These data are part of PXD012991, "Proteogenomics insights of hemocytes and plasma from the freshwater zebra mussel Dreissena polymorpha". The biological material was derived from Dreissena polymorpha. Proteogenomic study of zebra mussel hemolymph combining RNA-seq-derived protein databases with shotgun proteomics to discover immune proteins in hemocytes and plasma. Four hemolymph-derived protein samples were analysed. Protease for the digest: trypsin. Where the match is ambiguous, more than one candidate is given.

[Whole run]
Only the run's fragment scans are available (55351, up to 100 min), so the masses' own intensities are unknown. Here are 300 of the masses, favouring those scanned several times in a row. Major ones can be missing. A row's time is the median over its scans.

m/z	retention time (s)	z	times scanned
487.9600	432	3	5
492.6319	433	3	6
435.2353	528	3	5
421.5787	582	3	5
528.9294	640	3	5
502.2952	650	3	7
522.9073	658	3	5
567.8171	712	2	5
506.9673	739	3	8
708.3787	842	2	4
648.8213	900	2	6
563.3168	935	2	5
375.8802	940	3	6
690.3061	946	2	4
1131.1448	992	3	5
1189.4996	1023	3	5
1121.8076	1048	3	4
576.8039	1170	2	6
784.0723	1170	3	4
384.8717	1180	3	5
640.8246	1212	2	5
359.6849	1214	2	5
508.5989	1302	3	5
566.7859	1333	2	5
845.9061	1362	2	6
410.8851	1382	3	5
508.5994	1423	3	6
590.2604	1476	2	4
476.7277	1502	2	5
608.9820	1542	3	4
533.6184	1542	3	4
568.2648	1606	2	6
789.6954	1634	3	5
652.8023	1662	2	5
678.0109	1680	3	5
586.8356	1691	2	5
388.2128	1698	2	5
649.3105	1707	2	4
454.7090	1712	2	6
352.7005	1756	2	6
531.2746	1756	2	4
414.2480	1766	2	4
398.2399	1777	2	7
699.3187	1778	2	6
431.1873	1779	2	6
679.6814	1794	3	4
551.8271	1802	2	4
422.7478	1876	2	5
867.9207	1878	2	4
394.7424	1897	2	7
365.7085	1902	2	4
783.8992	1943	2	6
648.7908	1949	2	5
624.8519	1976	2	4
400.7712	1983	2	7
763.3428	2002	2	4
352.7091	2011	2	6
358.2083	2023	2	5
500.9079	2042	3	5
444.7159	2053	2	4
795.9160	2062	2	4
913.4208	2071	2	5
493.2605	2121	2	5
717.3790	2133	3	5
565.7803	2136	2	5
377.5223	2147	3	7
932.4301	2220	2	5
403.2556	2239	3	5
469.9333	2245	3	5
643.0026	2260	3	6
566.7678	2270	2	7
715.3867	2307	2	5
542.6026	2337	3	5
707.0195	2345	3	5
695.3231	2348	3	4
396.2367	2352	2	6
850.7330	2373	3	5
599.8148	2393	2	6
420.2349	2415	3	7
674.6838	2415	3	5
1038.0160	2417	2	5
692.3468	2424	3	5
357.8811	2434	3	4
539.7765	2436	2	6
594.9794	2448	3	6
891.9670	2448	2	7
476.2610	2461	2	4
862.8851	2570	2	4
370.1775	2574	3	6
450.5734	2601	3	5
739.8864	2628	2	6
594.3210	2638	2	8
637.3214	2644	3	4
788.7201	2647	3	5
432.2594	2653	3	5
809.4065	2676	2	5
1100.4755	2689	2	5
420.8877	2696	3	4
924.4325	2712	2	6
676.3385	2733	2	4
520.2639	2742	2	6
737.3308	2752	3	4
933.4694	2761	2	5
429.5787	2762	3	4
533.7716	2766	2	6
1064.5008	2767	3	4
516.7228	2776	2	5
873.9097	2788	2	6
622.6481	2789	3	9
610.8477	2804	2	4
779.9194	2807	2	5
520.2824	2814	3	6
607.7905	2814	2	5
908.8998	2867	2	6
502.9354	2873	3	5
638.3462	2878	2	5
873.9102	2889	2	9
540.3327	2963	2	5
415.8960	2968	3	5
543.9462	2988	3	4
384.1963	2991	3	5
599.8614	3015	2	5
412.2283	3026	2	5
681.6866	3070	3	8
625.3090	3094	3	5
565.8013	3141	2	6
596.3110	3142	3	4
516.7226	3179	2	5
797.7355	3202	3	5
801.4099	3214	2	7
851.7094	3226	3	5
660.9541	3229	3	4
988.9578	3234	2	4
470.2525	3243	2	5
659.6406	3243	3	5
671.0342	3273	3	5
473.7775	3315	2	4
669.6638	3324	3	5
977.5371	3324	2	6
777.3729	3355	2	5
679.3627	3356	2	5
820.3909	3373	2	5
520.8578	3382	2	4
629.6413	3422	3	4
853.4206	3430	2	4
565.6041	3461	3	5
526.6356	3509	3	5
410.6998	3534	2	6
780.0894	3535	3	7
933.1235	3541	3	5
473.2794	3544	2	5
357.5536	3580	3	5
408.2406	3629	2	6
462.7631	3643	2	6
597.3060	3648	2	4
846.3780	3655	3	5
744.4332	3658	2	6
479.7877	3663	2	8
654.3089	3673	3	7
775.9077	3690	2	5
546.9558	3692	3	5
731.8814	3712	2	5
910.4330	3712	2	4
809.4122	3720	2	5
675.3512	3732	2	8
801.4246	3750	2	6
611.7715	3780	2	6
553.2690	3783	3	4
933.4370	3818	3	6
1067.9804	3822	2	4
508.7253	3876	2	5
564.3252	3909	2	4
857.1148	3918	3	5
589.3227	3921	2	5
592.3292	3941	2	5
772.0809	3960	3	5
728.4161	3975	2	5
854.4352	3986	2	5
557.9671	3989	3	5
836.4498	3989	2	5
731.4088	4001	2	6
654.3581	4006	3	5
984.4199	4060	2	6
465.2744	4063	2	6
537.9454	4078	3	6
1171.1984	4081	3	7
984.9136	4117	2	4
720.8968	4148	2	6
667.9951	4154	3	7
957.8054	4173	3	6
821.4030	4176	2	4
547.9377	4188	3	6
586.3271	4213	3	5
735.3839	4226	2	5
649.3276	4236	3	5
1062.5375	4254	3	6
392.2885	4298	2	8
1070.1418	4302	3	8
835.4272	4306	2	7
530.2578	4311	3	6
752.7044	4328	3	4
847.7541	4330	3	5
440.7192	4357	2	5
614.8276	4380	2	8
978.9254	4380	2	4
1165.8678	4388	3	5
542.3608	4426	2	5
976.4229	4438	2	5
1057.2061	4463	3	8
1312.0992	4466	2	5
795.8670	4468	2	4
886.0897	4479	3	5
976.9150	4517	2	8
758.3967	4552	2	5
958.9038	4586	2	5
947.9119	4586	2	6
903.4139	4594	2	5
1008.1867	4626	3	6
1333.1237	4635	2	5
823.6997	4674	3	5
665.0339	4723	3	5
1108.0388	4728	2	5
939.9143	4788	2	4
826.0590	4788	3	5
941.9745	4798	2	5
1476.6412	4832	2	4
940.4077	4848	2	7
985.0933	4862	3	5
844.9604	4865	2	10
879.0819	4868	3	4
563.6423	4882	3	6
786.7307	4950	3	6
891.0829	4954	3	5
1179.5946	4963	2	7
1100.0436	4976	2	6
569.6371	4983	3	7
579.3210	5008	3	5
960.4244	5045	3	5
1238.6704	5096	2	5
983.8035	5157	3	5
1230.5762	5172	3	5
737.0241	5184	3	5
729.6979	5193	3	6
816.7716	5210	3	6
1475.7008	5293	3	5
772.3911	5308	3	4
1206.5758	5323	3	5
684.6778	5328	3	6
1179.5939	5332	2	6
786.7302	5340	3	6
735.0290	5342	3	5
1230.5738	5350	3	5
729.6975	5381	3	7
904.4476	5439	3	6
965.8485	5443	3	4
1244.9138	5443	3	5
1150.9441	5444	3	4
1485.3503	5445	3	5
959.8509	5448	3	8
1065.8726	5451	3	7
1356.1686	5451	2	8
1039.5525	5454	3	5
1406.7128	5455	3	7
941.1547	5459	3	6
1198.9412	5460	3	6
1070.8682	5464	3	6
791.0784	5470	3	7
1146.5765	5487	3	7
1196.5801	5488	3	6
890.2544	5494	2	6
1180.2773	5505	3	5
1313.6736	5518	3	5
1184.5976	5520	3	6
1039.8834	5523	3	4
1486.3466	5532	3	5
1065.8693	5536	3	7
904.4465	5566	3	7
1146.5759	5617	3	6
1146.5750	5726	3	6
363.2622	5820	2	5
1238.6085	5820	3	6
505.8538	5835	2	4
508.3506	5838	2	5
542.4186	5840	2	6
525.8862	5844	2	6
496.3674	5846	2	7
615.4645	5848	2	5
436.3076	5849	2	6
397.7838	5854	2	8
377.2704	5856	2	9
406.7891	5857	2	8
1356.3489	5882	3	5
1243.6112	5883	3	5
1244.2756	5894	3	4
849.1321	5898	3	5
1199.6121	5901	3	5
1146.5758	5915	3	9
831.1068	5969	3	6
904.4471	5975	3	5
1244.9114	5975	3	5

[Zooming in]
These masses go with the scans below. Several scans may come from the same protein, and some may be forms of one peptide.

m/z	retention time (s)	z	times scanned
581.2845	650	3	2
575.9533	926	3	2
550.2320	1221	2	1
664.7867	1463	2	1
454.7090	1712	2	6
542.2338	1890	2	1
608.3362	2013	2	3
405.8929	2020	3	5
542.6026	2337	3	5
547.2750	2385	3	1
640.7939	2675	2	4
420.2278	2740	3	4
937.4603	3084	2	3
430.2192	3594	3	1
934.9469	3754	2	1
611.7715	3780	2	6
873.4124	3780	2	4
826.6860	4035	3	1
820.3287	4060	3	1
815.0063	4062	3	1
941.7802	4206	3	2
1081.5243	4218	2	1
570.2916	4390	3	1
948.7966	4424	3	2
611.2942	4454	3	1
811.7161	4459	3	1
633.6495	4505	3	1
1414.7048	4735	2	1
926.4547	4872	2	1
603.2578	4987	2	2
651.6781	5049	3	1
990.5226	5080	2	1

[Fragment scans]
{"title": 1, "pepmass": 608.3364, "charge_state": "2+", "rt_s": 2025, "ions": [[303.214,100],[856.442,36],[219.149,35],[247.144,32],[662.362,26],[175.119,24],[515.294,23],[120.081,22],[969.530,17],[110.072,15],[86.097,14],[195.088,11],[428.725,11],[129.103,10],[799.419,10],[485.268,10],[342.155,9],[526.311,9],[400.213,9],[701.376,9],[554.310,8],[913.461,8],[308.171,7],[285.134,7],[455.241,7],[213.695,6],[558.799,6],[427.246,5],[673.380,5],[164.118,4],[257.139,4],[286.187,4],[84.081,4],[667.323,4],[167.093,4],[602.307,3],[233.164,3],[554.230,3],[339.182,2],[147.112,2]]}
Fragment ions: 175.119 (y1 +R), 303.214 (y2 +K), 515.294 (y4 +PD), 662.362 (y5 +F), 799.419 (y6 +H), 400.213 (y6^2), 856.442 (y7 +G), 428.725 (y7^2), 969.530 (y8 +I), 485.268 (y8^2), 558.799 (y9^2 +F), 247.144 (b2 +VF), 554.310 (b5 +IGH), 701.376 (b6 +F), 913.461 (b8 +PD), 286.187 (y2-17), 219.149 (a2), 526.311 (a5), 673.380 (a6), 167.093 (int GH-28), 195.088 (int GH), 257.139 (int HF-28), 285.134 (int HF), 308.171 (int IGH), 342.155 (int GHF), 455.241 (int FIGH), 84.081 (imm. K-17), 86.097 (imm. L/I), 110.072 (imm. H), 120.081 (imm. F)
Call: VFIGHFPDKR
Certainty: 0.99
From: phosphoenolpyruvate carboxykinase (GTP) (DPMN_174514, A0A9D4E6I1)

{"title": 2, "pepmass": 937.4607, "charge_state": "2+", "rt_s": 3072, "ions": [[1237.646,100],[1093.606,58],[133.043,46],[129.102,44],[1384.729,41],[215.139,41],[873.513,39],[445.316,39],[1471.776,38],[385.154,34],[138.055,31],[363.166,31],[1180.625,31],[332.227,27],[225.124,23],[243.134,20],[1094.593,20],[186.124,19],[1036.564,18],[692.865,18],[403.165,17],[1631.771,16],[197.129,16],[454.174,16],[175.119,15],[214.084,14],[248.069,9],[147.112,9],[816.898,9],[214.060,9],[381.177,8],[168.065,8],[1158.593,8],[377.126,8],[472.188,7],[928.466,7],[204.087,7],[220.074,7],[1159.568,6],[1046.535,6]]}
Fragment ions: 147.112 (y1 +K), 332.227 (y3 +GK), 445.316 (y4 +L), 873.513 (y9), 1036.564 (y10 +Y), 1093.606 (y11 +G), 1180.625 (y12 +S), 1237.646 (y13 +G), 1384.729 (y14 +F), 692.865 (y14^2), 1471.776 (y15 +S), 1631.771 (y16 +C[+57.0215]), 243.134 (b2 +EI), 403.165 (b3 +C[+57.0215]), 129.102 (y1-18), 225.124 (b2-18), 385.154 (b3-18), 472.188 (b4-18), 215.139 (a2), 928.466 (precursor-18^2), 186.124 (int GK), 220.074 (int C[+57.0215]S-28), 248.069 (int C[+57.0215]S), 133.043 (imm. C(cam))
Call: EIC[+57.0215]SFGSGYGGNSILGKK
Certainty: 0.70
Runners-up: EIC[+57.0215]SFGSGYGGNSLLGKK (0.25)
Mass alone cannot separate the I and L versions.
From: phosphoenolpyruvate carboxykinase (GTP) (DPMN_174514, A0A9D4E6I1)

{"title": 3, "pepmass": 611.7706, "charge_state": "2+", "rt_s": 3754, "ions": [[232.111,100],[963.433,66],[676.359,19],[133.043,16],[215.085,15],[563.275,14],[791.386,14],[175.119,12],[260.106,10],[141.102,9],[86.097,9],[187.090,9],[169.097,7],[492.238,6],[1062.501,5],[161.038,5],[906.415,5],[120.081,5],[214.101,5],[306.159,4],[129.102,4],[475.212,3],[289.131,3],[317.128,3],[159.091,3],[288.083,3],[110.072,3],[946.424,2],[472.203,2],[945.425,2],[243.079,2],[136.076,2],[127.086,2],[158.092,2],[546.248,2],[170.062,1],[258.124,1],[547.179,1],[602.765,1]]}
Fragment ions: 175.119 (y1 +R), 306.159 (y2 +M), 492.238 (y3 +W), 563.275 (y4 +A), 676.359 (y5 +I), 791.386 (y6 +D), 906.415 (y7 +D), 963.433 (y8 +G), 1062.501 (y9 +V), 260.106 (b2 +C[+57.0215]V), 317.128 (b3 +G), 547.179 (b5 +DD), 158.092 (y1-17), 475.212 (y3-17), 546.248 (y4-17), 945.425 (y8-18), 133.043 (a1), 232.111 (a2), 289.131 (a3), 602.765 (precursor-18^2), 258.124 (int AW), 288.083 (int GDD), 86.097 (imm. L/I), 159.091 (imm. W), 946.424 (y8-18 13C)
Call: C[+57.0215]VGDDIAWMR
Certainty: 0.99
From: phosphoenolpyruvate carboxykinase (GTP) (DPMN_174514, A0A9D4E6I1)

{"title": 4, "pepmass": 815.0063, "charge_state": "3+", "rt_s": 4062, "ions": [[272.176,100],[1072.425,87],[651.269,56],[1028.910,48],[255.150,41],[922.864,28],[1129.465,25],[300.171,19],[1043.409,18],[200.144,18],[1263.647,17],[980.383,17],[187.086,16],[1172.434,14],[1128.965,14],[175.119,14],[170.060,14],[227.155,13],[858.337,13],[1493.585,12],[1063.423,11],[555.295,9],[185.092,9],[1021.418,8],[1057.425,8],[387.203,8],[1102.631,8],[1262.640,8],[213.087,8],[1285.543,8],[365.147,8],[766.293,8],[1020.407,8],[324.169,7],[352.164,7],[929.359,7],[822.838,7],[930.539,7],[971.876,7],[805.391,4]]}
Fragment ions: 175.119 (y1 +R), 651.269 (y6), 766.293 (y7 +D), 929.359 (y8 +Y), 1043.409 (y9 +N), 1172.434 (y10 +E), 1285.543 (y11 +L), 822.838 (y14^2 +AE[+21.9819]H), 858.337 (y15^2 +A), 922.864 (y16^2 +E), 980.383 (y17^2 +D), 1028.910 (y18^2 +P), 1072.425 (y19^2 +S), 1128.965 (y20^2 +I), 300.171 (b2 +WI), 387.203 (b3 +S), 1021.418 (b9), 971.876 (y17-17^2), 1020.407 (y18-17^2), 1063.423 (y19-18^2), 272.176 (a2), 185.092 (int SP), 213.087 (int PD), 1129.465 (y20^2 13C)
Call: WISPDEAAEHLENYDGC[+57.0215]MAGR with a sodium ion in place of a proton (+21.982 Da); the site is not settled
Certainty: 0.90
From: phosphoenolpyruvate carboxykinase (GTP) (DPMN_174514, A0A9D4E6I1)

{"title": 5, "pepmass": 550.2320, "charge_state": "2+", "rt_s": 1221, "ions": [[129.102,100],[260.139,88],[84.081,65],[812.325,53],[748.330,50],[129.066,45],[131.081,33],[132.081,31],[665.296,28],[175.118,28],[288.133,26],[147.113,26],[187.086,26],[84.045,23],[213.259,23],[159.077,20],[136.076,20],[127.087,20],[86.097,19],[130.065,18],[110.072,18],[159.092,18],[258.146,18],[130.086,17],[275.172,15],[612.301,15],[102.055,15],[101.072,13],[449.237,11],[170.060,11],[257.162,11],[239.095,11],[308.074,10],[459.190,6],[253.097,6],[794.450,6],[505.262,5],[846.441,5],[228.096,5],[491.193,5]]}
Fragment ions: 147.113 (y1 +K), 275.172 (y2 +Q), 505.262 (y4 +TE), 665.296 (y5 +C[+57.0215]), 812.325 (y6 +M[+15.9949]), 288.133 (b2 +TW), 129.102 (y1-18), 130.086 (y1-17), 257.162 (y2-18), 258.146 (y2-17), 748.330 (y6-64), 491.193 (y7-17^2), 260.139 (a2), 84.045 (imm. E-18), 84.081 (imm. K-17), 101.072 (imm. Q), 102.055 (imm. E), 159.092 (imm. W)
Call: TWM[+15.9949]C[+57.0215]TEQK
Certainty: 0.99
From: phosphoenolpyruvate carboxykinase (GTP) (DPMN_174514, A0A9D4E6I1)

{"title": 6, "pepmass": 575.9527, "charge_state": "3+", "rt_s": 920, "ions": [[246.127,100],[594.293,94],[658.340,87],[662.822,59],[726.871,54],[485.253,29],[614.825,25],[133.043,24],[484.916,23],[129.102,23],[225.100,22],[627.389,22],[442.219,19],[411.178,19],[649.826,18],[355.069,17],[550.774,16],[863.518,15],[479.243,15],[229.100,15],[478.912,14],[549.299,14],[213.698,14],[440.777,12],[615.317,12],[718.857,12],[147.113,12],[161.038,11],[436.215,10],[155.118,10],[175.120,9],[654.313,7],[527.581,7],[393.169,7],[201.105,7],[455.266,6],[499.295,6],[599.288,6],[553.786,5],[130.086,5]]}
Fragment ions: 147.113 (y1 +K), 627.389 (y5), 440.777 (y7^2 +PR), 549.299 (y9^2 +GC[+57.0215]), 614.825 (y10^2 +M), 658.340 (y11^2 +S), 726.871 (y12^2 +H), 484.916 (y12^3), 411.178 (b3 +C[+57.0215]LH), 129.102 (y1-18), 130.086 (y1-17), 863.518 (y7-17), 649.826 (y11-17^2), 393.169 (b3-18), 133.043 (a1), 246.127 (a2), 225.100 (int HS), 485.253 (y12^3 13C)
Call: C[+57.0215]LHSMGC[+57.0215]PRPVQRK
Certainty: 0.99
From: phosphoenolpyruvate carboxykinase (GTP) (DPMN_174514, A0A9D4E6I1)

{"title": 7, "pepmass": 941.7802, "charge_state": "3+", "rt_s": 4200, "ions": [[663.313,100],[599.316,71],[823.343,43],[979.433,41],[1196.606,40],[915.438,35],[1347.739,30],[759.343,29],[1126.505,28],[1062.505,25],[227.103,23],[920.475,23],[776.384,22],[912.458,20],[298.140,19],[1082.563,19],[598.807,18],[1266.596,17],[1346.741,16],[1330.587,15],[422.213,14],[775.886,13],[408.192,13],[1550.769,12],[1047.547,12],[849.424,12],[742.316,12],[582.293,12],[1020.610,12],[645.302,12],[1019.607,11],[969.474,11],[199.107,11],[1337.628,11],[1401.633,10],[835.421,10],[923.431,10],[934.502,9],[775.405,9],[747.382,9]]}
Fragment ions: 408.192 (y3 +NM[+15.9949]K), 663.313 (y6 +PGT), 823.343 (y7 +C[+57.0215]), 979.433 (y9 +GV), 1126.505 (y10 +F), 1330.587 (y12 +GF), 1401.633 (y13 +A), 775.405 (b7), 912.458 (b8 +H), 969.474 (b9 +G), 1082.563 (b10 +I), 1196.606 (b11 +N), 598.807 (b11^2), 747.382 (b14^2 +PEA), 1550.769 (b15 +G), 775.886 (b15^2), 849.424 (b16^2 +F), 599.316 (y6-64), 645.302 (y6-18), 759.343 (y7-64), 915.438 (y9-64), 1062.505 (y10-64), 1266.596 (y12-64), 1337.628 (y13-64), 199.107 (int PE-28), 227.103 (int PE), 298.140 (int PEA), 422.213 (int HGIN), 776.384 (b15^2 13C)
Call: FDKDGVLHGINPEAGFFGVC[+57.0215]PGTNM[+15.9949]K
Certainty: 0.99
From: phosphoenolpyruvate carboxykinase (GTP) (DPMN_174514, A0A9D4E6I1)

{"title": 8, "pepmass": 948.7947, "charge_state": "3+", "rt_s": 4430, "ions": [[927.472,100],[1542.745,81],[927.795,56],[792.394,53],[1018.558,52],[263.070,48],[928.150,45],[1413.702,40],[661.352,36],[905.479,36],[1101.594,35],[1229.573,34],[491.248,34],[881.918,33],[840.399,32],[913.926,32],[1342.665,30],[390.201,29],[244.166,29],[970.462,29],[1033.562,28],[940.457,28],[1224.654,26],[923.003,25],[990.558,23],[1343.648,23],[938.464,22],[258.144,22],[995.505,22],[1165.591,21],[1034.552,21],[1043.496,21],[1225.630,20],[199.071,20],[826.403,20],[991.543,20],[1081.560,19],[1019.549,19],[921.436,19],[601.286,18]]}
Fragment ions: 390.201 (y3 +NEK), 491.248 (y4 +T), 661.352 (y6 +GL), 792.394 (y7 +M), 905.479 (y8 +I), 1018.558 (y9 +L), 1165.591 (y10 +M[+15.9949]), 1043.496 (b10), 1229.573 (b11 +W), 1342.665 (b12 +L), 1413.702 (b13 +A), 1542.745 (b14 +E), 840.399 (b15^2 +H), 913.926 (b16^2 +M[+15.9949]), 970.462 (b17^2 +L), 258.144 (y2-18), 1101.594 (y10-64), 921.436 (y16-17^2), 927.472 (precursor-64^3)
Call: IAGC[+57.0215]IARDEGWLAEHM[+15.9949]LIMGLTNEK
Certainty: 0.90
From: phosphoenolpyruvate carboxykinase (GTP) (DPMN_174514, A0A9D4E6I1)

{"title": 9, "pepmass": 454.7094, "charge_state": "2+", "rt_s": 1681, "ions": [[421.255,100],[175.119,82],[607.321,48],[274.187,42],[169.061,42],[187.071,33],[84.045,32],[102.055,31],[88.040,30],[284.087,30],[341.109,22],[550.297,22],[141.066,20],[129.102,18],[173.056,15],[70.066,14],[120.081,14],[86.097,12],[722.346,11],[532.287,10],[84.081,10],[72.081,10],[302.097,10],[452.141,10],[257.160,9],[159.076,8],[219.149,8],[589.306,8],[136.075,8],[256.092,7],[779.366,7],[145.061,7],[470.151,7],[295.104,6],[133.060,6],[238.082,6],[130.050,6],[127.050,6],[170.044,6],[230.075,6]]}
Fragment ions: 175.119 (y1 +R), 274.187 (y2 +V), 421.255 (y3 +F), 550.297 (y4 +E), 607.321 (y5 +G), 722.346 (y6 +D), 779.366 (y7 +G), 187.071 (b2 +EG), 302.097 (b3 +D), 257.160 (y2-17), 532.287 (y4-18), 589.306 (y5-18), 169.061 (b2-18), 284.087 (b3-18), 341.109 (b4-18), 470.151 (b5-18), 102.055 (a1), 159.076 (a2), 145.061 (int GD-28), 173.056 (int GD), 230.075 (int GDG), 72.081 (imm. V), 84.045 (imm. E-18), 88.040 (imm. D), 120.081 (imm. F)
Call: EGDGEFVR
Certainty: 0.99
From: phosphoenolpyruvate carboxykinase (GTP) (DPMN_174514, A0A9D4E6I1)

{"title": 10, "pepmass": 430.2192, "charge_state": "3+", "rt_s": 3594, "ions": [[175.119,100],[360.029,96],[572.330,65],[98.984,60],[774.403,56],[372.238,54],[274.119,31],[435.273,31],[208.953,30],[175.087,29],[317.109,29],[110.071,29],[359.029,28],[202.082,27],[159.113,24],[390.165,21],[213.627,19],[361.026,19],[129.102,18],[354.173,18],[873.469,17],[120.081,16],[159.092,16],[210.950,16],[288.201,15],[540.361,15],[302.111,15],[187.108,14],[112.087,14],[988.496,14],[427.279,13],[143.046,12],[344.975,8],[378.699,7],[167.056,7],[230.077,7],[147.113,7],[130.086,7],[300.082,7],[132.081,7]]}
Fragment ions: 175.119 (y1 +R), 288.201 (y2 +L), 435.273 (y3 +F), 572.330 (y4 +H), 774.403 (y5 +W[+15.9949]), 873.469 (y6 +V), 988.496 (y7 +D), 187.108 (b2 +VS), 159.113 (a2), 317.109 (int SND), 110.071 (imm. H), 112.087 (imm. R-17), 120.081 (imm. F), 159.092 (imm. W)
Call: VSNDVW[+15.9949]HFLR
Certainty: 0.90
From: phosphoenolpyruvate carboxykinase (GTP) (DPMN_174514, A0A9D4E6I1)

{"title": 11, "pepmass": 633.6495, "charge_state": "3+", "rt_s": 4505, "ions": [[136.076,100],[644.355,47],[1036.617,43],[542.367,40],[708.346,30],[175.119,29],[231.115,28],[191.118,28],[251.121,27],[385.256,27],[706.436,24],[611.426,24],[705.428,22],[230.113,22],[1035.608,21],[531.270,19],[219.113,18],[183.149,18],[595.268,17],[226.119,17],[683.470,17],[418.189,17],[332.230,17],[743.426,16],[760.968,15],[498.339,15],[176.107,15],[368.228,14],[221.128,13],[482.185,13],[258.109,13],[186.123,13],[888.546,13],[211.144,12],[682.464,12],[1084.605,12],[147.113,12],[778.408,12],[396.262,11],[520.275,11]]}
Fragment ions: 175.119 (y1 +R), 482.185 (y3 +C[+57.0215]M[+15.9949]), 595.268 (y4 +L), 708.346 (y5 +L), 418.189 (y3-64), 531.270 (y4-64), 644.355 (y5-64), 743.426 (y6-64), 136.076 (imm. Y)
Call: IGVELTDSNYVLLC[+57.0215]M[+15.9949]R
Certainty: 0.90
From: phosphoenolpyruvate carboxykinase (GTP) (DPMN_174514, A0A9D4E6I1)
Likely interfering peptide: FTEPPKLVGNMALLPLR/3 at m/z 632.70, with 385.256 (y3), 498.339 (y4), 611.426 (y5), 682.464 (y6)

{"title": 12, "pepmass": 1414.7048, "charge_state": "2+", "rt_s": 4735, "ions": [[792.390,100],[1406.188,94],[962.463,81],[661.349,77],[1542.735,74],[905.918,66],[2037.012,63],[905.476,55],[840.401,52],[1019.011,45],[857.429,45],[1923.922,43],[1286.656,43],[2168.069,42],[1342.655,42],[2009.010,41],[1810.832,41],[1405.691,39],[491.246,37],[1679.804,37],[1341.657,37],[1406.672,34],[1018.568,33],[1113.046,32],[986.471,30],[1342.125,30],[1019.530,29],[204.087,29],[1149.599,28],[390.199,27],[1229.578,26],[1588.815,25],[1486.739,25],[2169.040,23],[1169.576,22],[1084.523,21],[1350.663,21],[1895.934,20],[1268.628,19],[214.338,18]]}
Against scan 8, the neutral mass is about 15.97 Da lighter. Shared peaks include scan 8's b14, b15^2, y3, y4, y6, y7, y8 and y9. Moved by the same mass, divided by the ion's charge: scan 8's b17^2 to 962.463, y10 to 1149.599.
Fragment ions: 390.199 (y3 +NEK), 491.246 (y4 +T), 661.349 (y6 +GL), 792.390 (y7 +M), 905.476 (y8 +I), 1018.568 (y9 +L), 1149.599 (y10 +M), 1286.656 (y11 +H), 1486.739 (y13 +AE), 857.429 (b8), 986.471 (b9 +E), 1229.578 (b11 +GW), 1342.655 (b12 +L), 1542.735 (b14 +AE), 1679.804 (b15 +H), 840.401 (b15^2), 1810.832 (b16 +M), 905.918 (b16^2), 1923.922 (b17 +L), 962.463 (b17^2), 2037.012 (b18 +I), 1019.011 (b18^2), 2168.069 (b19 +M), 1084.523 (b19^2), 1113.046 (b20^2 +G), 1169.576 (b21^2 +L), 1341.657 (b24^2 +TNE), 1895.934 (a17), 2009.010 (a18), 1405.691 (precursor-18^2), 1406.188 (precursor-17^2)
Call: IAGC[+57.0215]IARDEGWLAEHMLIMGLTNEK
Certainty: 0.99
From: phosphoenolpyruvate carboxykinase (GTP) (DPMN_174514, A0A9D4E6I1)

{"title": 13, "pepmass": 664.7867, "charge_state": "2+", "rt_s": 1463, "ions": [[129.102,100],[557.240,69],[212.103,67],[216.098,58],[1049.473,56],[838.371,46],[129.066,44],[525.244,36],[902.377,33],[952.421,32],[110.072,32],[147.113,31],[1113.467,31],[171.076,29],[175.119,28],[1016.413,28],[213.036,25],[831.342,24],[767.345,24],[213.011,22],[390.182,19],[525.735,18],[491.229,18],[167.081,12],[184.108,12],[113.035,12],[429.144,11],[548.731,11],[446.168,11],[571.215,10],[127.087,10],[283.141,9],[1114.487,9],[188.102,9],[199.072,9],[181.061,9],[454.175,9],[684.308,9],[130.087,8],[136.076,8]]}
Fragment ions: 147.113 (y1 +K), 454.175 (y3 +C[+57.0215]M[+15.9949]), 831.342 (y6 +M[+31.9898]LT), 902.377 (y7 +A), 1016.413 (y8 +N), 1113.467 (y9 +P), 557.240 (y9^2), 216.098 (b2 +TN), 129.102 (y1-18), 130.087 (y1-17), 390.182 (y3-64), 491.229 (y4-64), 767.345 (y6-64), 952.421 (y8-64), 1049.473 (y9-64), 525.244 (y9-64^2), 548.731 (y9-17^2), 199.072 (b2-17), 188.102 (a2), 283.141 (int PNA), 446.168 (int PNAM[+31.9898])
Call: TNPNAM[+31.9898]LTC[+57.0215]M[+15.9949]K
Certainty: 0.85
From: phosphoenolpyruvate carboxykinase (GTP) (DPMN_174514, A0A9D4E6I1)

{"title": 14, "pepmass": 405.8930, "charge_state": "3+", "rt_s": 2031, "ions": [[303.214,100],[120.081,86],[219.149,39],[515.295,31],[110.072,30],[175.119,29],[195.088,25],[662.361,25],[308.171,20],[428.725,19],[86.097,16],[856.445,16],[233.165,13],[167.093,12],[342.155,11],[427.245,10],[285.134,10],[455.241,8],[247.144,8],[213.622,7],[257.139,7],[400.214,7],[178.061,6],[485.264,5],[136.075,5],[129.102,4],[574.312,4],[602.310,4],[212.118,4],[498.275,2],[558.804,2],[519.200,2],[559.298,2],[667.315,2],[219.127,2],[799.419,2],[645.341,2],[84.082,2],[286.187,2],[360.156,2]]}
The same neutral mass as scan 1, in a different charge state and at about the same time. Shared peaks include that scan's y4, y5, y6, y6^2, y7, y7^2, y8^2 and y9^2.
Fragment ions: 175.119 (y1 +R), 303.214 (y2 +K), 515.295 (y4 +PD), 662.361 (y5 +F), 799.419 (y6 +H), 400.214 (y6^2), 856.445 (y7 +G), 428.725 (y7^2), 485.264 (y8^2 +I), 558.804 (y9^2 +F), 247.144 (b2 +VF), 286.187 (y2-17), 645.341 (y5-17), 219.149 (a2), 167.093 (int GH-28), 195.088 (int GH), 257.139 (int HF-28), 285.134 (int HF), 308.171 (int IGH), 342.155 (int GHF), 360.156 (int FPD), 455.241 (int FIGH), 84.082 (imm. K-17), 86.097 (imm. L/I), 110.072 (imm. H), 120.081 (imm. F)
Call: VFIGHFPDKR
Certainty: 0.99
From: phosphoenolpyruvate carboxykinase (GTP) (DPMN_174514, A0A9D4E6I1)

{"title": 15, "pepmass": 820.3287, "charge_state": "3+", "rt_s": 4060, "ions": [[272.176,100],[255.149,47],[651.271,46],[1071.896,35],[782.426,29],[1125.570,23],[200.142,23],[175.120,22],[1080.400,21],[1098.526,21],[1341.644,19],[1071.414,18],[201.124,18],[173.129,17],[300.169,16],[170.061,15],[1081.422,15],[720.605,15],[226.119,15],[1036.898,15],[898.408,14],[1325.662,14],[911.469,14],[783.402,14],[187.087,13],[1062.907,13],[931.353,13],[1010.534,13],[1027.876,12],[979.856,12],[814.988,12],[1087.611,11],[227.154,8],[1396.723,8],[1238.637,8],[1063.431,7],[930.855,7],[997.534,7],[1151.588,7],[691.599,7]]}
Fragment ions: 175.120 (y1 +R), 651.271 (y6), 930.855 (y16^2), 1036.898 (y18^2 +PD), 691.599 (y18^3), 1080.400 (y19^2 +S), 720.605 (y19^3), 300.169 (b2 +WI), 979.856 (y17-17^2), 1027.876 (y18-18^2), 1071.414 (y19-18^2), 1071.896 (y19-17^2), 272.176 (a2), 173.129 (int IS-28), 201.124 (int IS), 931.353 (y16^2 13C)
Call: WISPDEAAEHLENYDGC[+57.0215]MAGR with a calcium ion in place of two protons (+37.947 Da); the site is not settled
Certainty: 0.40
From: phosphoenolpyruvate carboxykinase (GTP) (DPMN_174514, A0A9D4E6I1), if the peptide is right

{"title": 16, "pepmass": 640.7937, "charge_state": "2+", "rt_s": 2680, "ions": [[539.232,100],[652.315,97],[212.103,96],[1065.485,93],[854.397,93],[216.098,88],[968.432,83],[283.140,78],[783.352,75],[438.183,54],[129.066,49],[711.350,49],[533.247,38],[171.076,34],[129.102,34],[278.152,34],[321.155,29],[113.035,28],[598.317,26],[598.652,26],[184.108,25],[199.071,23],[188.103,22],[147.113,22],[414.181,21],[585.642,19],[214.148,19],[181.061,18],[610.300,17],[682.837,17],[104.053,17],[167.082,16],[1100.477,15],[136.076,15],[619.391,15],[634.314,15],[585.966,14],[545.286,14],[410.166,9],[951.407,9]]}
Against scan 13, this peptide measures about 47.99 Da lighter. The peaks in common include that scan's b2 and y1. Shifted by that mass, divided by the ion's charge: that scan's y6 to 783.352, y7 to 854.397, y8 to 968.432, y9 to 1065.485, y9^2 to 533.247.
Fragment ions: 147.113 (y1 +K), 278.152 (y2 +M), 438.183 (y3 +C[+57.0215]), 539.232 (y4 +T), 652.315 (y5 +L), 783.352 (y6 +M), 854.397 (y7 +A), 968.432 (y8 +N), 1065.485 (y9 +P), 533.247 (y9^2), 216.098 (b2 +TN), 129.102 (y1-18), 951.407 (y8-17), 199.071 (b2-17), 410.166 (b4-17), 188.103 (a2), 184.108 (int NP-28), 212.103 (int NP), 283.140 (int PNA), 414.181 (int PNAM), 104.053 (imm. M)
Call: TNPNAMLTC[+57.0215]MK
Certainty: 0.99
From: phosphoenolpyruvate carboxykinase (GTP) (DPMN_174514, A0A9D4E6I1)

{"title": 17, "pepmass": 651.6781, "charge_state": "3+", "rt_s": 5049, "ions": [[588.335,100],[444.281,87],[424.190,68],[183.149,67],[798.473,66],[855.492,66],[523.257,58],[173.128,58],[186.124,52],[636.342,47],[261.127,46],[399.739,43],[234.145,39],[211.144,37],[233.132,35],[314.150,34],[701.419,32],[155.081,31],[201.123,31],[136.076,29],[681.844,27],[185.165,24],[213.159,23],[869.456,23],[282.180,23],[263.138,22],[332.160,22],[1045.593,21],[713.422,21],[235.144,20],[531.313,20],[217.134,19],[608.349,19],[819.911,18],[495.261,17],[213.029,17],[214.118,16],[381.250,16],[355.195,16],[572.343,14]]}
Fragment ions: 234.145 (y2 +SK), 444.281 (y4 +PL), 531.313 (y5 +S), 588.335 (y6 +G), 701.419 (y7 +I), 798.473 (y8 +P), 399.739 (y8^2), 855.492 (y9 +G), 261.127 (b2 +M[+15.9949]L), 424.190 (b3 +Y), 523.257 (b4 +V), 636.342 (b5 +I), 572.343 (b5-64), 233.132 (a2), 495.261 (a4), 608.349 (a5), 155.081 (int GP), 173.128 (int LS-28), 183.149 (int IP-28), 185.165 (int VI-28), 201.123 (int LS), 211.144 (int IP), 213.159 (int VI), 235.144 (int YV-28), 263.138 (int YV), 314.150 (int PFS-18), 332.160 (int PFS), 355.195 (int PIGS), 136.076 (imm. Y)
Call: M[+15.9949]LYVIPFSMGPIGSPLSK
Certainty: 0.99
From: phosphoenolpyruvate carboxykinase (GTP) (DPMN_174514, A0A9D4E6I1)

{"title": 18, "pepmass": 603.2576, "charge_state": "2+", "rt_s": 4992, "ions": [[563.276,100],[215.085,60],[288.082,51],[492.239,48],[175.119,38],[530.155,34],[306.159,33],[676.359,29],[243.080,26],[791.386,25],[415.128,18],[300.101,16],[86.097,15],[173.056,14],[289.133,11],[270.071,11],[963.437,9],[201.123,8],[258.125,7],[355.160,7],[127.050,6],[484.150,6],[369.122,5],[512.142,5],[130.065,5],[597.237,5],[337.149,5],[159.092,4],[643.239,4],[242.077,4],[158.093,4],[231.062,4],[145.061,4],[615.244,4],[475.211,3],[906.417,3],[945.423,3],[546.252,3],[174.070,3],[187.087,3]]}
Relative to scan 3, the neutral mass is about 17.03 Da lighter. Shared peaks include that scan's y1, y2, y3, y4, y5, y6, y7 and y8. Moved by the same mass: scan 3's b2 to 243.080, b3 to 300.101, b5 to 530.155.
Fragment ions: 175.119 (y1 +R), 306.159 (y2 +M), 492.239 (y3 +W), 563.276 (y4 +A), 676.359 (y5 +I), 791.386 (y6 +D), 906.417 (y7 +D), 963.437 (y8 +G), 243.080 (b2 +C[+39.9949]V), 300.101 (b3 +G), 415.128 (b4 +D), 530.155 (b5 +D), 643.239 (b6 +I), 158.093 (y1-17), 289.133 (y2-17), 475.211 (y3-17), 546.252 (y4-17), 945.423 (y8-18), 512.142 (b5-18), 215.085 (a2), 615.244 (a6), 145.061 (int GD-28), 173.056 (int GD), 231.062 (int DD), 258.125 (int AW), 288.082 (int GDD), 86.097 (imm. L/I), 159.092 (imm. W)
Call: C[+39.9949]VGDDIAWMR
Certainty: 0.75
From: phosphoenolpyruvate carboxykinase (GTP) (DPMN_174514, A0A9D4E6I1), if the peptide is right

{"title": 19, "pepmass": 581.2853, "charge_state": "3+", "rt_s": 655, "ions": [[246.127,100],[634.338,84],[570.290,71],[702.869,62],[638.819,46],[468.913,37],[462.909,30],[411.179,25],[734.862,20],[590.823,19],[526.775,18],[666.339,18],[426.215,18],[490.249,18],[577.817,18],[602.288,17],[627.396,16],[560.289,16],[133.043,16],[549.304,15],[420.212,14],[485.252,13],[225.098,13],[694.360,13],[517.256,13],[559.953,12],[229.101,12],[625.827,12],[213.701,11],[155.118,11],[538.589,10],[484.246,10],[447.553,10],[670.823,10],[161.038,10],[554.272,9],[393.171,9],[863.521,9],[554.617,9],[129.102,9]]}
Against scan 6, the neutral mass is about 16.00 Da heavier. The peaks in common include scan 6's b3, y5 and y9^2. Moved by the same mass, divided by the ion's charge: that scan's y11^2 to 666.339, y12^2 to 734.862, y12^3 to 490.249.
Fragment ions: 627.396 (y5), 549.304 (y9^2), 666.339 (y11^2 +SM[+15.9949]), 734.862 (y12^2 +H), 490.249 (y12^3), 411.179 (b3 +C[+57.0215]LH), 129.102 (y1-18), 863.521 (y7-17), 634.338 (y11-64^2), 702.869 (y12-64^2), 393.171 (b3-18), 133.043 (a1), 246.127 (a2), 559.953 (precursor-64^3), 560.289 (precursor-64^3 13C)
Call: C[+57.0215]LHSM[+15.9949]GC[+57.0215]PRPVQRK
Certainty: 0.90
From: phosphoenolpyruvate carboxykinase (GTP) (DPMN_174514, A0A9D4E6I1)

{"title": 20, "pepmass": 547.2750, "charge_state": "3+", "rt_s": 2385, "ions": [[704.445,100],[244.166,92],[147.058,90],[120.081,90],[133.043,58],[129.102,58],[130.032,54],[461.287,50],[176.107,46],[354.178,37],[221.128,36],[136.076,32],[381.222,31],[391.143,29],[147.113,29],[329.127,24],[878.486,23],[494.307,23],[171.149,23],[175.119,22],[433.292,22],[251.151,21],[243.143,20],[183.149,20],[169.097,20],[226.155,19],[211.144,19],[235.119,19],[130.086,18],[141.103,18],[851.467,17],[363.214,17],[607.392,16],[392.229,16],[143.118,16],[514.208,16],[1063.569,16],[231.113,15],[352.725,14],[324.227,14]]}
Fragment ions: 147.113 (y1 +K), 244.166 (y2 +P), 381.222 (y3 +H), 494.307 (y4 +I), 607.392 (y5 +I), 704.445 (y6 +P), 352.725 (y6^2), 878.486 (y7 +C[+71.0371]), 1063.569 (y9 +GQ), 129.102 (y1-18), 130.086 (y1-17), 226.155 (y2-18), 363.214 (y3-18), 231.113 (b2-18), 391.143 (b3-18), 221.128 (a2), 141.103 (int PA-28), 169.097 (int PA), 183.149 (int PI-28), 211.144 (int PI), 235.119 (int HP), 251.151 (int IH), 324.227 (int PII), 329.127 (int C[+57.0215]PA), 354.178 (int PAGQ), 461.287 (int PIIH), 120.081 (imm. F), 133.043 (imm. C(cam))
Call: FTC[+57.0215]PAGQC[+71.0371]PIIHPK
Certainty: 0.90
From: phosphoenolpyruvate carboxykinase (GTP) (DPMN_174514, A0A9D4E6I1)

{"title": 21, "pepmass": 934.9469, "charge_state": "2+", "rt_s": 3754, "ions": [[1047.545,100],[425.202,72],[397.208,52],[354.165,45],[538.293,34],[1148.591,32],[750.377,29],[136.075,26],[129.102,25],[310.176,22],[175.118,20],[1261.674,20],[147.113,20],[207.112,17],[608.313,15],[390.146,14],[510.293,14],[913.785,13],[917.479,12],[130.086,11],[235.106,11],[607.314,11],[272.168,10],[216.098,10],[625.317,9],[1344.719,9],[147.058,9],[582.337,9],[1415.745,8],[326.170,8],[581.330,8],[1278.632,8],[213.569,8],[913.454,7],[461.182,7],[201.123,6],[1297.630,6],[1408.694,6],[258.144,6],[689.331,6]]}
Fragment ions: 175.118 (y1 +R), 538.293 (y4 +YTV), 750.377 (y6 +PD), 1047.545 (y9 +PSI), 1148.591 (y10 +T), 1261.674 (y11 +L), 390.146 (b3 +[+43.0058]-TNM), 461.182 (b4 +A), 1344.719 (y12-64), 1415.745 (y13-64), 326.170 (int IPD), 136.075 (imm. Y)
Call: [+43.0058]-TNMAM[+15.9949]LTPSIPDYTVR
Certainty: 0.60
From: phosphoenolpyruvate carboxykinase (GTP) (DPMN_174514, A0A9D4E6I1), if the peptide is right

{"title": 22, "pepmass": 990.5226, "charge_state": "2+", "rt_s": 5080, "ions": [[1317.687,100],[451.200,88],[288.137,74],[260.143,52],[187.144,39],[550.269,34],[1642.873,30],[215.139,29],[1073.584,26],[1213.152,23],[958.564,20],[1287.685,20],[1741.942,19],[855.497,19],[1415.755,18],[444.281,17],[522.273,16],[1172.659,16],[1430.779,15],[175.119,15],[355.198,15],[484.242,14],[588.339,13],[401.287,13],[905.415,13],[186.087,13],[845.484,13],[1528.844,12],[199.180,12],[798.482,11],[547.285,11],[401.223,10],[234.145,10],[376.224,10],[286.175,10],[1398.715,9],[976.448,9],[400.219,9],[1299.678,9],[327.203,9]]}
Compared with scan 17, this peptide measures about 27.02 Da heavier. Recurring here: scan 17's y2, y4, y6, y8 and y9. Moved by the same mass: that scan's b2 to 288.137, b3 to 451.200, b4 to 550.269.
Fragment ions: 234.145 (y2 +SK), 444.281 (y4 +PL), 588.339 (y6 +GS), 798.482 (y8 +PI), 855.497 (y9 +G), 1073.584 (y11 +SM), 1317.687 (y13 +PF), 1430.779 (y14 +I), 288.137 (b2 +[+43.0058]-ML), 451.200 (b3 +Y), 550.269 (b4 +V), 1299.678 (y13-18), 260.143 (a2), 522.273 (a4), 355.198 (int PIGS), 376.224 (int LYV)
Call: [+43.0058]-MLYVIPFSMGPIGSPLSK
Certainty: 0.85
From: phosphoenolpyruvate carboxykinase (GTP) (DPMN_174514, A0A9D4E6I1)

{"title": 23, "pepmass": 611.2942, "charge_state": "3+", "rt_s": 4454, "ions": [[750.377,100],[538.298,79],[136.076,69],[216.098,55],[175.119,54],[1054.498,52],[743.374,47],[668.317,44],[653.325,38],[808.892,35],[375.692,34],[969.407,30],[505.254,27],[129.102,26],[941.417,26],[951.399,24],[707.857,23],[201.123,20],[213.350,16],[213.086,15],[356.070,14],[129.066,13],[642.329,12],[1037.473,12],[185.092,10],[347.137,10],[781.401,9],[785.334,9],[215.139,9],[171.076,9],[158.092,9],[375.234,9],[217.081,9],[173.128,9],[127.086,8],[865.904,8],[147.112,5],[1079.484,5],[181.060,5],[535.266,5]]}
Fragment ions: none
Call: not identified

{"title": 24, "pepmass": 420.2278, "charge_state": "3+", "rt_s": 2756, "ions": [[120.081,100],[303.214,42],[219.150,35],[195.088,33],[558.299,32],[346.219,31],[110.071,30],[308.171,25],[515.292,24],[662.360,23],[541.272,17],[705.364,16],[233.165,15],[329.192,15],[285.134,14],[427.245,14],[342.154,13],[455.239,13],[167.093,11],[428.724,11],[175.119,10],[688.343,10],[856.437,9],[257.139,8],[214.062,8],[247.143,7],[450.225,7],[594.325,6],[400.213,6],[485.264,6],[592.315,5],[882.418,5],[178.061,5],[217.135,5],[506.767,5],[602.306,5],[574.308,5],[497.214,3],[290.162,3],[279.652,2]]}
Compared with scan 1, the neutral mass is about 43.00 Da heavier. The peaks in common include that scan's b2 and y1. Moved by the same mass, divided by the ion's charge: scan 1's y2 to 346.219, y4 to 558.299, y5 to 705.364, y7^2 to 450.225, y8^2 to 506.767.
Fragment ions: 175.119 (y1 +R), 346.219 (y2 +K[+43.0058]), 558.299 (y4 +PD), 279.652 (y4^2), 705.364 (y5 +F), 450.225 (y7^2 +GH), 506.767 (y8^2 +I), 247.143 (b2 +VF), 329.192 (y2-17), 541.272 (y4-17), 688.343 (y5-17), 882.418 (y7-17), 219.150 (a2), 167.093 (int GH-28), 195.088 (int GH), 257.139 (int HF-28), 285.134 (int HF), 308.171 (int IGH), 342.154 (int GHF), 455.239 (int FIGH), 497.214 (int HFPD), 110.071 (imm. H), 120.081 (imm. F)
Call: VFIGHFPDK[+43.0058]R
Certainty: 0.80
From: phosphoenolpyruvate carboxykinase (GTP) (DPMN_174514, A0A9D4E6I1), if the peptide is right

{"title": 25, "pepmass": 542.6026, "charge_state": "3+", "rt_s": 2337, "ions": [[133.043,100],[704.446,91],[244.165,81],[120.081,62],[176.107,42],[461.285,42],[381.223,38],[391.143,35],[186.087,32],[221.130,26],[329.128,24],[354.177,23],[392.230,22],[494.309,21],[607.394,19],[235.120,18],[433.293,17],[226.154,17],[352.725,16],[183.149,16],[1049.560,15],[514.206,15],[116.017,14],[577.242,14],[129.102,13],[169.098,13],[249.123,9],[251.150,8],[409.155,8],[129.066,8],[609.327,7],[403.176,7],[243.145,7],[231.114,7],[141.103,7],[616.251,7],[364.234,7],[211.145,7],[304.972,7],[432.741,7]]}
Relative to scan 20, the neutral mass is about 14.02 Da lighter. The peaks in common include that scan's y2, y3, y4, y5, y6 and y6^2. Moved by the same mass: scan 20's y9 to 1049.560.
Fragment ions: 244.165 (y2 +PK), 381.223 (y3 +H), 494.309 (y4 +I), 607.394 (y5 +I), 704.446 (y6 +P), 352.725 (y6^2), 432.741 (y7^2 +C[+57.0215]), 1049.560 (y9 +GQ), 609.327 (y11^2 +PA), 249.123 (b2 +FT), 409.155 (b3 +C[+57.0215]), 577.242 (b5 +PA), 129.102 (y1-18), 226.154 (y2-18), 231.114 (b2-18), 391.143 (b3-18), 616.251 (b6-18), 221.130 (a2), 129.066 (int AG), 141.103 (int PA-28), 169.098 (int PA), 183.149 (int PI-28), 186.087 (int GQ), 211.145 (int PI), 235.120 (int HP), 251.150 (int IH), 329.128 (int C[+57.0215]PA), 354.177 (int PAGQ), 364.234 (int IIH), 461.285 (int PIIH), 514.206 (int PAGQC[+57.0215]), 120.081 (imm. F), 133.043 (imm. C(cam))
Call: FTC[+57.0215]PAGQC[+57.0215]PIIHPK
Certainty: 0.99
From: phosphoenolpyruvate carboxykinase (GTP) (DPMN_174514, A0A9D4E6I1)

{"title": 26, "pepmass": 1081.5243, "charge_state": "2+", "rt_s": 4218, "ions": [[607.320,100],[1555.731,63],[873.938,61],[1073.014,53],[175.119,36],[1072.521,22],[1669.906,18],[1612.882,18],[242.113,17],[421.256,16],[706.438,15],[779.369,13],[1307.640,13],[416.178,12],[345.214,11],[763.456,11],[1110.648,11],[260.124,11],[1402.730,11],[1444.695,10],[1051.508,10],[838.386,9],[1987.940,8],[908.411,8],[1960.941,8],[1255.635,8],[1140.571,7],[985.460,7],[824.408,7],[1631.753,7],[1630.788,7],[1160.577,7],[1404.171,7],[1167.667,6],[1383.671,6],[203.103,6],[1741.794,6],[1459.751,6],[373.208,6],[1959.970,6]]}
Relative to scan 9, this peptide measures about 1253.63 Da heavier. Recurring here: that scan's y1, y3, y5 and y7. Shifted by that mass: that scan's b3 to 1555.731 (b13 here).
Fragment ions: 175.119 (y1 +R), 421.256 (y3 +FV), 607.320 (y5 +GE), 779.369 (y7 +GD), 908.411 (y8 +E), 824.408 (y13^2), 873.938 (y14^2 +V), 416.178 (b4), 838.386 (b7 +VWH), 985.460 (b8 +F), 1383.671 (b11 +LRE), 1555.731 (b13 +GD), 1741.794 (b15 +GE), 1987.940 (b17 +FV), 1160.577 (y10-17), 1307.640 (y11-17), 1444.695 (y12-17), 1630.788 (y13-17), 1072.521 (precursor-18^2), 1073.014 (precursor-17^2)
Call: VSNDVWHFLREGDGEFVR
Certainty: 0.99
From: phosphoenolpyruvate carboxykinase (GTP) (DPMN_174514, A0A9D4E6I1)

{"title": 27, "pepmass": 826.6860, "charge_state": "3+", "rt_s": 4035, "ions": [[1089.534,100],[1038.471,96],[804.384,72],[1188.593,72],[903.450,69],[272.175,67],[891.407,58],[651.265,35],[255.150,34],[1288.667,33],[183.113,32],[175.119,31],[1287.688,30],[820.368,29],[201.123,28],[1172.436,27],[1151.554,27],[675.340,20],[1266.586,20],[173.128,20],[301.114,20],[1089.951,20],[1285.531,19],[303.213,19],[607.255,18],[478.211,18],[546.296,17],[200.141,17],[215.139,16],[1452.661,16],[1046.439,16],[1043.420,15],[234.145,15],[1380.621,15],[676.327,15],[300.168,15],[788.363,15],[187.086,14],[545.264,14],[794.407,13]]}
Fragment ions: 175.119 (y1 +R), 651.265 (y6), 1043.420 (y9 +NYD), 1172.436 (y10 +E), 1285.531 (y11 +L), 1046.439 (y18^2), 1089.951 (y19^2 +S), 300.168 (b2 +WI), 272.175 (a2)
Call: WISPDEAAEH[+57.0215]LENYDGC[+57.0215]MAGR
Certainty: 0.30
From: phosphoenolpyruvate carboxykinase (GTP) (DPMN_174514, A0A9D4E6I1), if the peptide is right

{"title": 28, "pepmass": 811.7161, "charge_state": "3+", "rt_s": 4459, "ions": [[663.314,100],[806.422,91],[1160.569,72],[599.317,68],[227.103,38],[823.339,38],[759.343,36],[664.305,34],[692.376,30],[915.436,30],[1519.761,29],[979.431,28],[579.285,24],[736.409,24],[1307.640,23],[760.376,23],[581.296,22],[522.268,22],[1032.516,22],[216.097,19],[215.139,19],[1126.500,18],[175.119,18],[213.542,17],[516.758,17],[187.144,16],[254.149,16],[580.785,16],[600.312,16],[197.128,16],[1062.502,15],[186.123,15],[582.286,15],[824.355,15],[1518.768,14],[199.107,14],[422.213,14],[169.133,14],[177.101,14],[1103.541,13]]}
Compared with scan 7, the neutral mass is about 390.19 Da lighter. Shared peaks include scan 7's y6, y7, y9 and y10. Moved by the same mass: that scan's b8 to 522.268 (b5 here), b9 to 579.285 (b6 here), b10 to 692.376 (b7 here), b11 to 806.422 (b8 here), b15 to 1160.569 (b12 here).
Fragment ions: 663.314 (y6), 823.339 (y7 +C[+57.0215]), 979.431 (y9 +GV), 1126.500 (y10 +F), 522.268 (b5), 579.285 (b6 +G), 692.376 (b7 +I), 806.422 (b8 +N), 1032.516 (b10 +PE), 516.758 (b10^2), 1103.541 (b11 +A), 1160.569 (b12 +G), 580.785 (b12^2), 1307.640 (b13 +F), 599.317 (y6-64), 759.343 (y7-64), 915.436 (y9-64), 1062.502 (y10-64), 199.107 (int PE-28), 216.097 (int TN), 227.103 (int PE), 422.213 (int HGIN)
Call: DGVLHGINPEAGFFGVC[+57.0215]PGTNM[+15.9949]K
Certainty: 0.99
From: phosphoenolpyruvate carboxykinase (GTP) (DPMN_174514, A0A9D4E6I1)

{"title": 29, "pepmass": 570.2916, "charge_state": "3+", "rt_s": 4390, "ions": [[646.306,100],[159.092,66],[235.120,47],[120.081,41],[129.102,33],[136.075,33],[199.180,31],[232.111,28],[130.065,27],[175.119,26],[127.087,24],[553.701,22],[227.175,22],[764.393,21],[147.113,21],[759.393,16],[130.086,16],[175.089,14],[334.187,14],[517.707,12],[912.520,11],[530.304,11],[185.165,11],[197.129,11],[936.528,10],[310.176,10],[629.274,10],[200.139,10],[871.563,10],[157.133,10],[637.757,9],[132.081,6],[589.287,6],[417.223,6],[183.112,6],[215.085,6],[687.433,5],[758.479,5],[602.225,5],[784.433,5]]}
Fragment ions: 175.119 (y1 +R), 589.287 (y4 +NNW), 646.306 (y5 +G), 759.393 (y6 +L), 235.120 (b2 +PH), 334.187 (b3 +V), 764.393 (b7), 629.274 (y5-17), 417.223 (b4-18), 530.304 (b5-18), 159.092 (imm. W)
Call: PHVTITDWLGNNWR
Certainty: 0.99
From: phosphoenolpyruvate carboxykinase (GTP) (DPMN_174514, A0A9D4E6I1)

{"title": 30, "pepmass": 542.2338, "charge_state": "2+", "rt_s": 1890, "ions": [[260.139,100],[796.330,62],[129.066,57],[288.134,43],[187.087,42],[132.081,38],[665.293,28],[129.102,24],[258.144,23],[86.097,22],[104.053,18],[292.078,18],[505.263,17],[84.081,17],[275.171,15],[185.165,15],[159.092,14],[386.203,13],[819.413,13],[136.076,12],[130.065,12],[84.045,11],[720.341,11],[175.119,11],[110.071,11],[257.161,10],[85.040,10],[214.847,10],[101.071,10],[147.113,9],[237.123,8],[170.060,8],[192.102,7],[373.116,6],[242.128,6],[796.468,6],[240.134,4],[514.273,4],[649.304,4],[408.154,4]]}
Relative to scan 5, this peptide measures about 16.00 Da lighter. Shared peaks include scan 5's b2, y1, y2, y4 and y5. Shifted by that mass: scan 5's y6 to 796.330.
Fragment ions: 147.113 (y1 +K), 275.171 (y2 +Q), 505.263 (y4 +TE), 665.293 (y5 +C[+57.0215]), 796.330 (y6 +M), 288.134 (b2 +TW), 129.102 (y1-18), 257.161 (y2-18), 258.144 (y2-17), 386.203 (y3-18), 260.139 (a2), 292.078 (int MC[+57.0215]), 84.045 (imm. E-18), 84.081 (imm. K-17), 101.071 (imm. Q), 104.053 (imm. M), 159.092 (imm. W)
Call: TWMC[+57.0215]TEQK
Certainty: 0.99
From: phosphoenolpyruvate carboxykinase (GTP) (DPMN_174514, A0A9D4E6I1)

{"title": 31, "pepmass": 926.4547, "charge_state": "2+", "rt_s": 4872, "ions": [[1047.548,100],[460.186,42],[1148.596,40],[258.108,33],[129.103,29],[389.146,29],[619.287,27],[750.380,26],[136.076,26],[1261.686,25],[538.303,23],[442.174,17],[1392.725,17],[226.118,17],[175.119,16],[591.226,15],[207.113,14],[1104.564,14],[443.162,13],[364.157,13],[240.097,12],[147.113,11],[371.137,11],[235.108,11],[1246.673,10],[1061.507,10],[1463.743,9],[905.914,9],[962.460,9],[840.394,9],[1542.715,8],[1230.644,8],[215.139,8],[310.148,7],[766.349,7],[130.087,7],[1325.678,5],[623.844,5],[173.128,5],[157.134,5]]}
Fragment ions: 175.119 (y1 +R), 538.303 (y4 +YTV), 750.380 (y6 +PD), 1047.548 (y9 +PSI), 1148.596 (y10 +T), 1261.686 (y11 +L), 1392.725 (y12 +M), 1463.743 (y13 +A), 258.108 (b2 +[+42.0106]-TN), 389.146 (b3 +M), 460.186 (b4 +A), 591.226 (b5 +M), 240.097 (b2-18), 371.137 (b3-18), 442.174 (b4-18), 443.162 (b4-17), 215.139 (int LT), 136.076 (imm. Y)
Call: [+42.0106]-TNMAMLTPSIPDYTVR
Certainty: 0.85
From: phosphoenolpyruvate carboxykinase (GTP) (DPMN_174514, A0A9D4E6I1)

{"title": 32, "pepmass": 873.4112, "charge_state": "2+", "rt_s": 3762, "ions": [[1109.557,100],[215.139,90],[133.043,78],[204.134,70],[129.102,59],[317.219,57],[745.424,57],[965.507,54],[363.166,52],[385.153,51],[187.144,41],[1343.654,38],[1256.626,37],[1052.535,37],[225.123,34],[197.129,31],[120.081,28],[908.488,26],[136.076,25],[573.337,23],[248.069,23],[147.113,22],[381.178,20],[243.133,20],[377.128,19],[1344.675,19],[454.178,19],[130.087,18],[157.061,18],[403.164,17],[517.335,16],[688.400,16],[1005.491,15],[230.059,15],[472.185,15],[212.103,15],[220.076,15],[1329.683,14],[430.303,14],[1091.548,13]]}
Fragment ions: 147.113 (y1 +K), 204.134 (y2 +G), 317.219 (y3 +L), 430.303 (y4 +I), 517.335 (y5 +S), 688.400 (y7 +GN), 745.424 (y8 +G), 908.488 (y9 +Y), 965.507 (y10 +G), 1052.535 (y11 +S), 1109.557 (y12 +G), 1256.626 (y13 +F), 1343.654 (y14 +S), 243.133 (b2 +EI), 403.164 (b3 +C[+57.0215]), 129.102 (y1-18), 130.087 (y1-17), 1091.548 (y12-18), 225.123 (b2-18), 385.153 (b3-18), 472.185 (b4-18), 215.139 (a2), 220.076 (int C[+57.0215]S-28), 230.059 (int C[+57.0215]S-18), 248.069 (int C[+57.0215]S), 120.081 (imm. F), 133.043 (imm. C(cam)), 136.076 (imm. Y)
Call: EIC[+57.0215]SFGSGYGGNSILGK
Certainty: 0.70
Runners-up: EIC[+57.0215]SFGSGYGGNSLLGK (0.25)
Mass alone cannot separate the I and L versions.
From: phosphoenolpyruvate carboxykinase (GTP) (DPMN_174514, A0A9D4E6I1)

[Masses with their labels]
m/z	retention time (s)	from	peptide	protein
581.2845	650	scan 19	C[+57.0215]LHSM[+15.9949]GC[+57.0215]PRPVQRK	phosphoenolpyruvate carboxykinase (GTP) (A0A9D4E6I1)
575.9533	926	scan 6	C[+57.0215]LHSMGC[+57.0215]PRPVQRK	phosphoenolpyruvate carboxykinase (GTP) (A0A9D4E6I1)
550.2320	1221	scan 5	TWM[+15.9949]C[+57.0215]TEQK	phosphoenolpyruvate carboxykinase (GTP) (A0A9D4E6I1)
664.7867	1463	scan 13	TNPNAM[+31.9898]LTC[+57.0215]M[+15.9949]K	phosphoenolpyruvate carboxykinase (GTP) (A0A9D4E6I1)
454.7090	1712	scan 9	EGDGEFVR	phosphoenolpyruvate carboxykinase (GTP) (A0A9D4E6I1)
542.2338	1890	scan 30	TWMC[+57.0215]TEQK	phosphoenolpyruvate carboxykinase (GTP) (A0A9D4E6I1)
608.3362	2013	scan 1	VFIGHFPDKR	phosphoenolpyruvate carboxykinase (GTP) (A0A9D4E6I1)
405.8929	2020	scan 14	VFIGHFPDKR	phosphoenolpyruvate carboxykinase (GTP) (A0A9D4E6I1)
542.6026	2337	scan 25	FTC[+57.0215]PAGQC[+57.0215]PIIHPK	phosphoenolpyruvate carboxykinase (GTP) (A0A9D4E6I1)
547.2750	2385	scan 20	FTC[+57.0215]PAGQC[+71.0371]PIIHPK	phosphoenolpyruvate carboxykinase (GTP) (A0A9D4E6I1)
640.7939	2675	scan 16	TNPNAMLTC[+57.0215]MK	phosphoenolpyruvate carboxykinase (GTP) (A0A9D4E6I1)
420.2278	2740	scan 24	VFIGHFPDK[+43.0058]R (uncertain)	phosphoenolpyruvate carboxykinase (GTP) (A0A9D4E6I1), if the peptide is right
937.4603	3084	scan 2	EIC[+57.0215]SFGSGYGGNSILGKK (I or L uncertain)	phosphoenolpyruvate carboxykinase (GTP) (A0A9D4E6I1)
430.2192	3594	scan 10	VSNDVW[+15.9949]HFLR	phosphoenolpyruvate carboxykinase (GTP) (A0A9D4E6I1)
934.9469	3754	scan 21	[+43.0058]-TNMAM[+15.9949]LTPSIPDYTVR (uncertain)	phosphoenolpyruvate carboxykinase (GTP) (A0A9D4E6I1), if the peptide is right
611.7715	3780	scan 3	C[+57.0215]VGDDIAWMR	phosphoenolpyruvate carboxykinase (GTP) (A0A9D4E6I1)
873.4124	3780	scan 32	EIC[+57.0215]SFGSGYGGNSILGK (I or L uncertain)	phosphoenolpyruvate carboxykinase (GTP) (A0A9D4E6I1)
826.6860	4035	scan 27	WISPDEAAEH[+57.0215]LENYDGC[+57.0215]MAGR (only a guess)	phosphoenolpyruvate carboxykinase (GTP) (A0A9D4E6I1), if the peptide is right
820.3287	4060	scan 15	WISPDEAAEHLENYDGC[+57.0215]MAGR and a calcium ion in place of two protons (+37.947 Da), position not fixed by the fragments (only a guess)	phosphoenolpyruvate carboxykinase (GTP) (A0A9D4E6I1), if the peptide is right
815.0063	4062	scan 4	WISPDEAAEHLENYDGC[+57.0215]MAGR + a sodium ion in place of a proton (+21.982 Da) (site open)	phosphoenolpyruvate carboxykinase (GTP) (A0A9D4E6I1)
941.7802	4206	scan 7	FDKDGVLHGINPEAGFFGVC[+57.0215]PGTNM[+15.9949]K	phosphoenolpyruvate carboxykinase (GTP) (A0A9D4E6I1)
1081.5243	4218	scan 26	VSNDVWHFLREGDGEFVR	phosphoenolpyruvate carboxykinase (GTP) (A0A9D4E6I1)
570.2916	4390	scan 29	PHVTITDWLGNNWR	phosphoenolpyruvate carboxykinase (GTP) (A0A9D4E6I1)
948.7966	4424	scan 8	IAGC[+57.0215]IARDEGWLAEHM[+15.9949]LIMGLTNEK	phosphoenolpyruvate carboxykinase (GTP) (A0A9D4E6I1)
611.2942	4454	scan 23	unassigned	-
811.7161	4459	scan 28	DGVLHGINPEAGFFGVC[+57.0215]PGTNM[+15.9949]K	phosphoenolpyruvate carboxykinase (GTP) (A0A9D4E6I1)
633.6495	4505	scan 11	IGVELTDSNYVLLC[+57.0215]M[+15.9949]R	phosphoenolpyruvate carboxykinase (GTP) (A0A9D4E6I1)
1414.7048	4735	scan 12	IAGC[+57.0215]IARDEGWLAEHMLIMGLTNEK	phosphoenolpyruvate carboxykinase (GTP) (A0A9D4E6I1)
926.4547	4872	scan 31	[+42.0106]-TNMAMLTPSIPDYTVR	phosphoenolpyruvate carboxykinase (GTP) (A0A9D4E6I1)
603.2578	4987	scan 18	C[+39.9949]VGDDIAWMR (uncertain)	phosphoenolpyruvate carboxykinase (GTP) (A0A9D4E6I1), if the peptide is right
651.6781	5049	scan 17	M[+15.9949]LYVIPFSMGPIGSPLSK	phosphoenolpyruvate carboxykinase (GTP) (A0A9D4E6I1)
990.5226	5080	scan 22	[+43.0058]-MLYVIPFSMGPIGSPLSK	phosphoenolpyruvate carboxykinase (GTP) (A0A9D4E6I1)

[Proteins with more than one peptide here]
- Scans 1, 2, 3, 4, 5, 6, 7, 8, 9, 10, 11, 12, 13, 14, 16, 17, 19, 20, 22, 25, 26, 28, 29, 30, 31 and 32: 19 peptides of phosphoenolpyruvate carboxykinase (GTP) (DPMN_174514, A0A9D4E6I1). These scans cover residues 110-117, 135-189, 194-225, 237-264, 270-294, 312-374, 400-413 and 427-440 of its 650 residues. Scans 15, 18, 21, 24 and 27 may belong here too.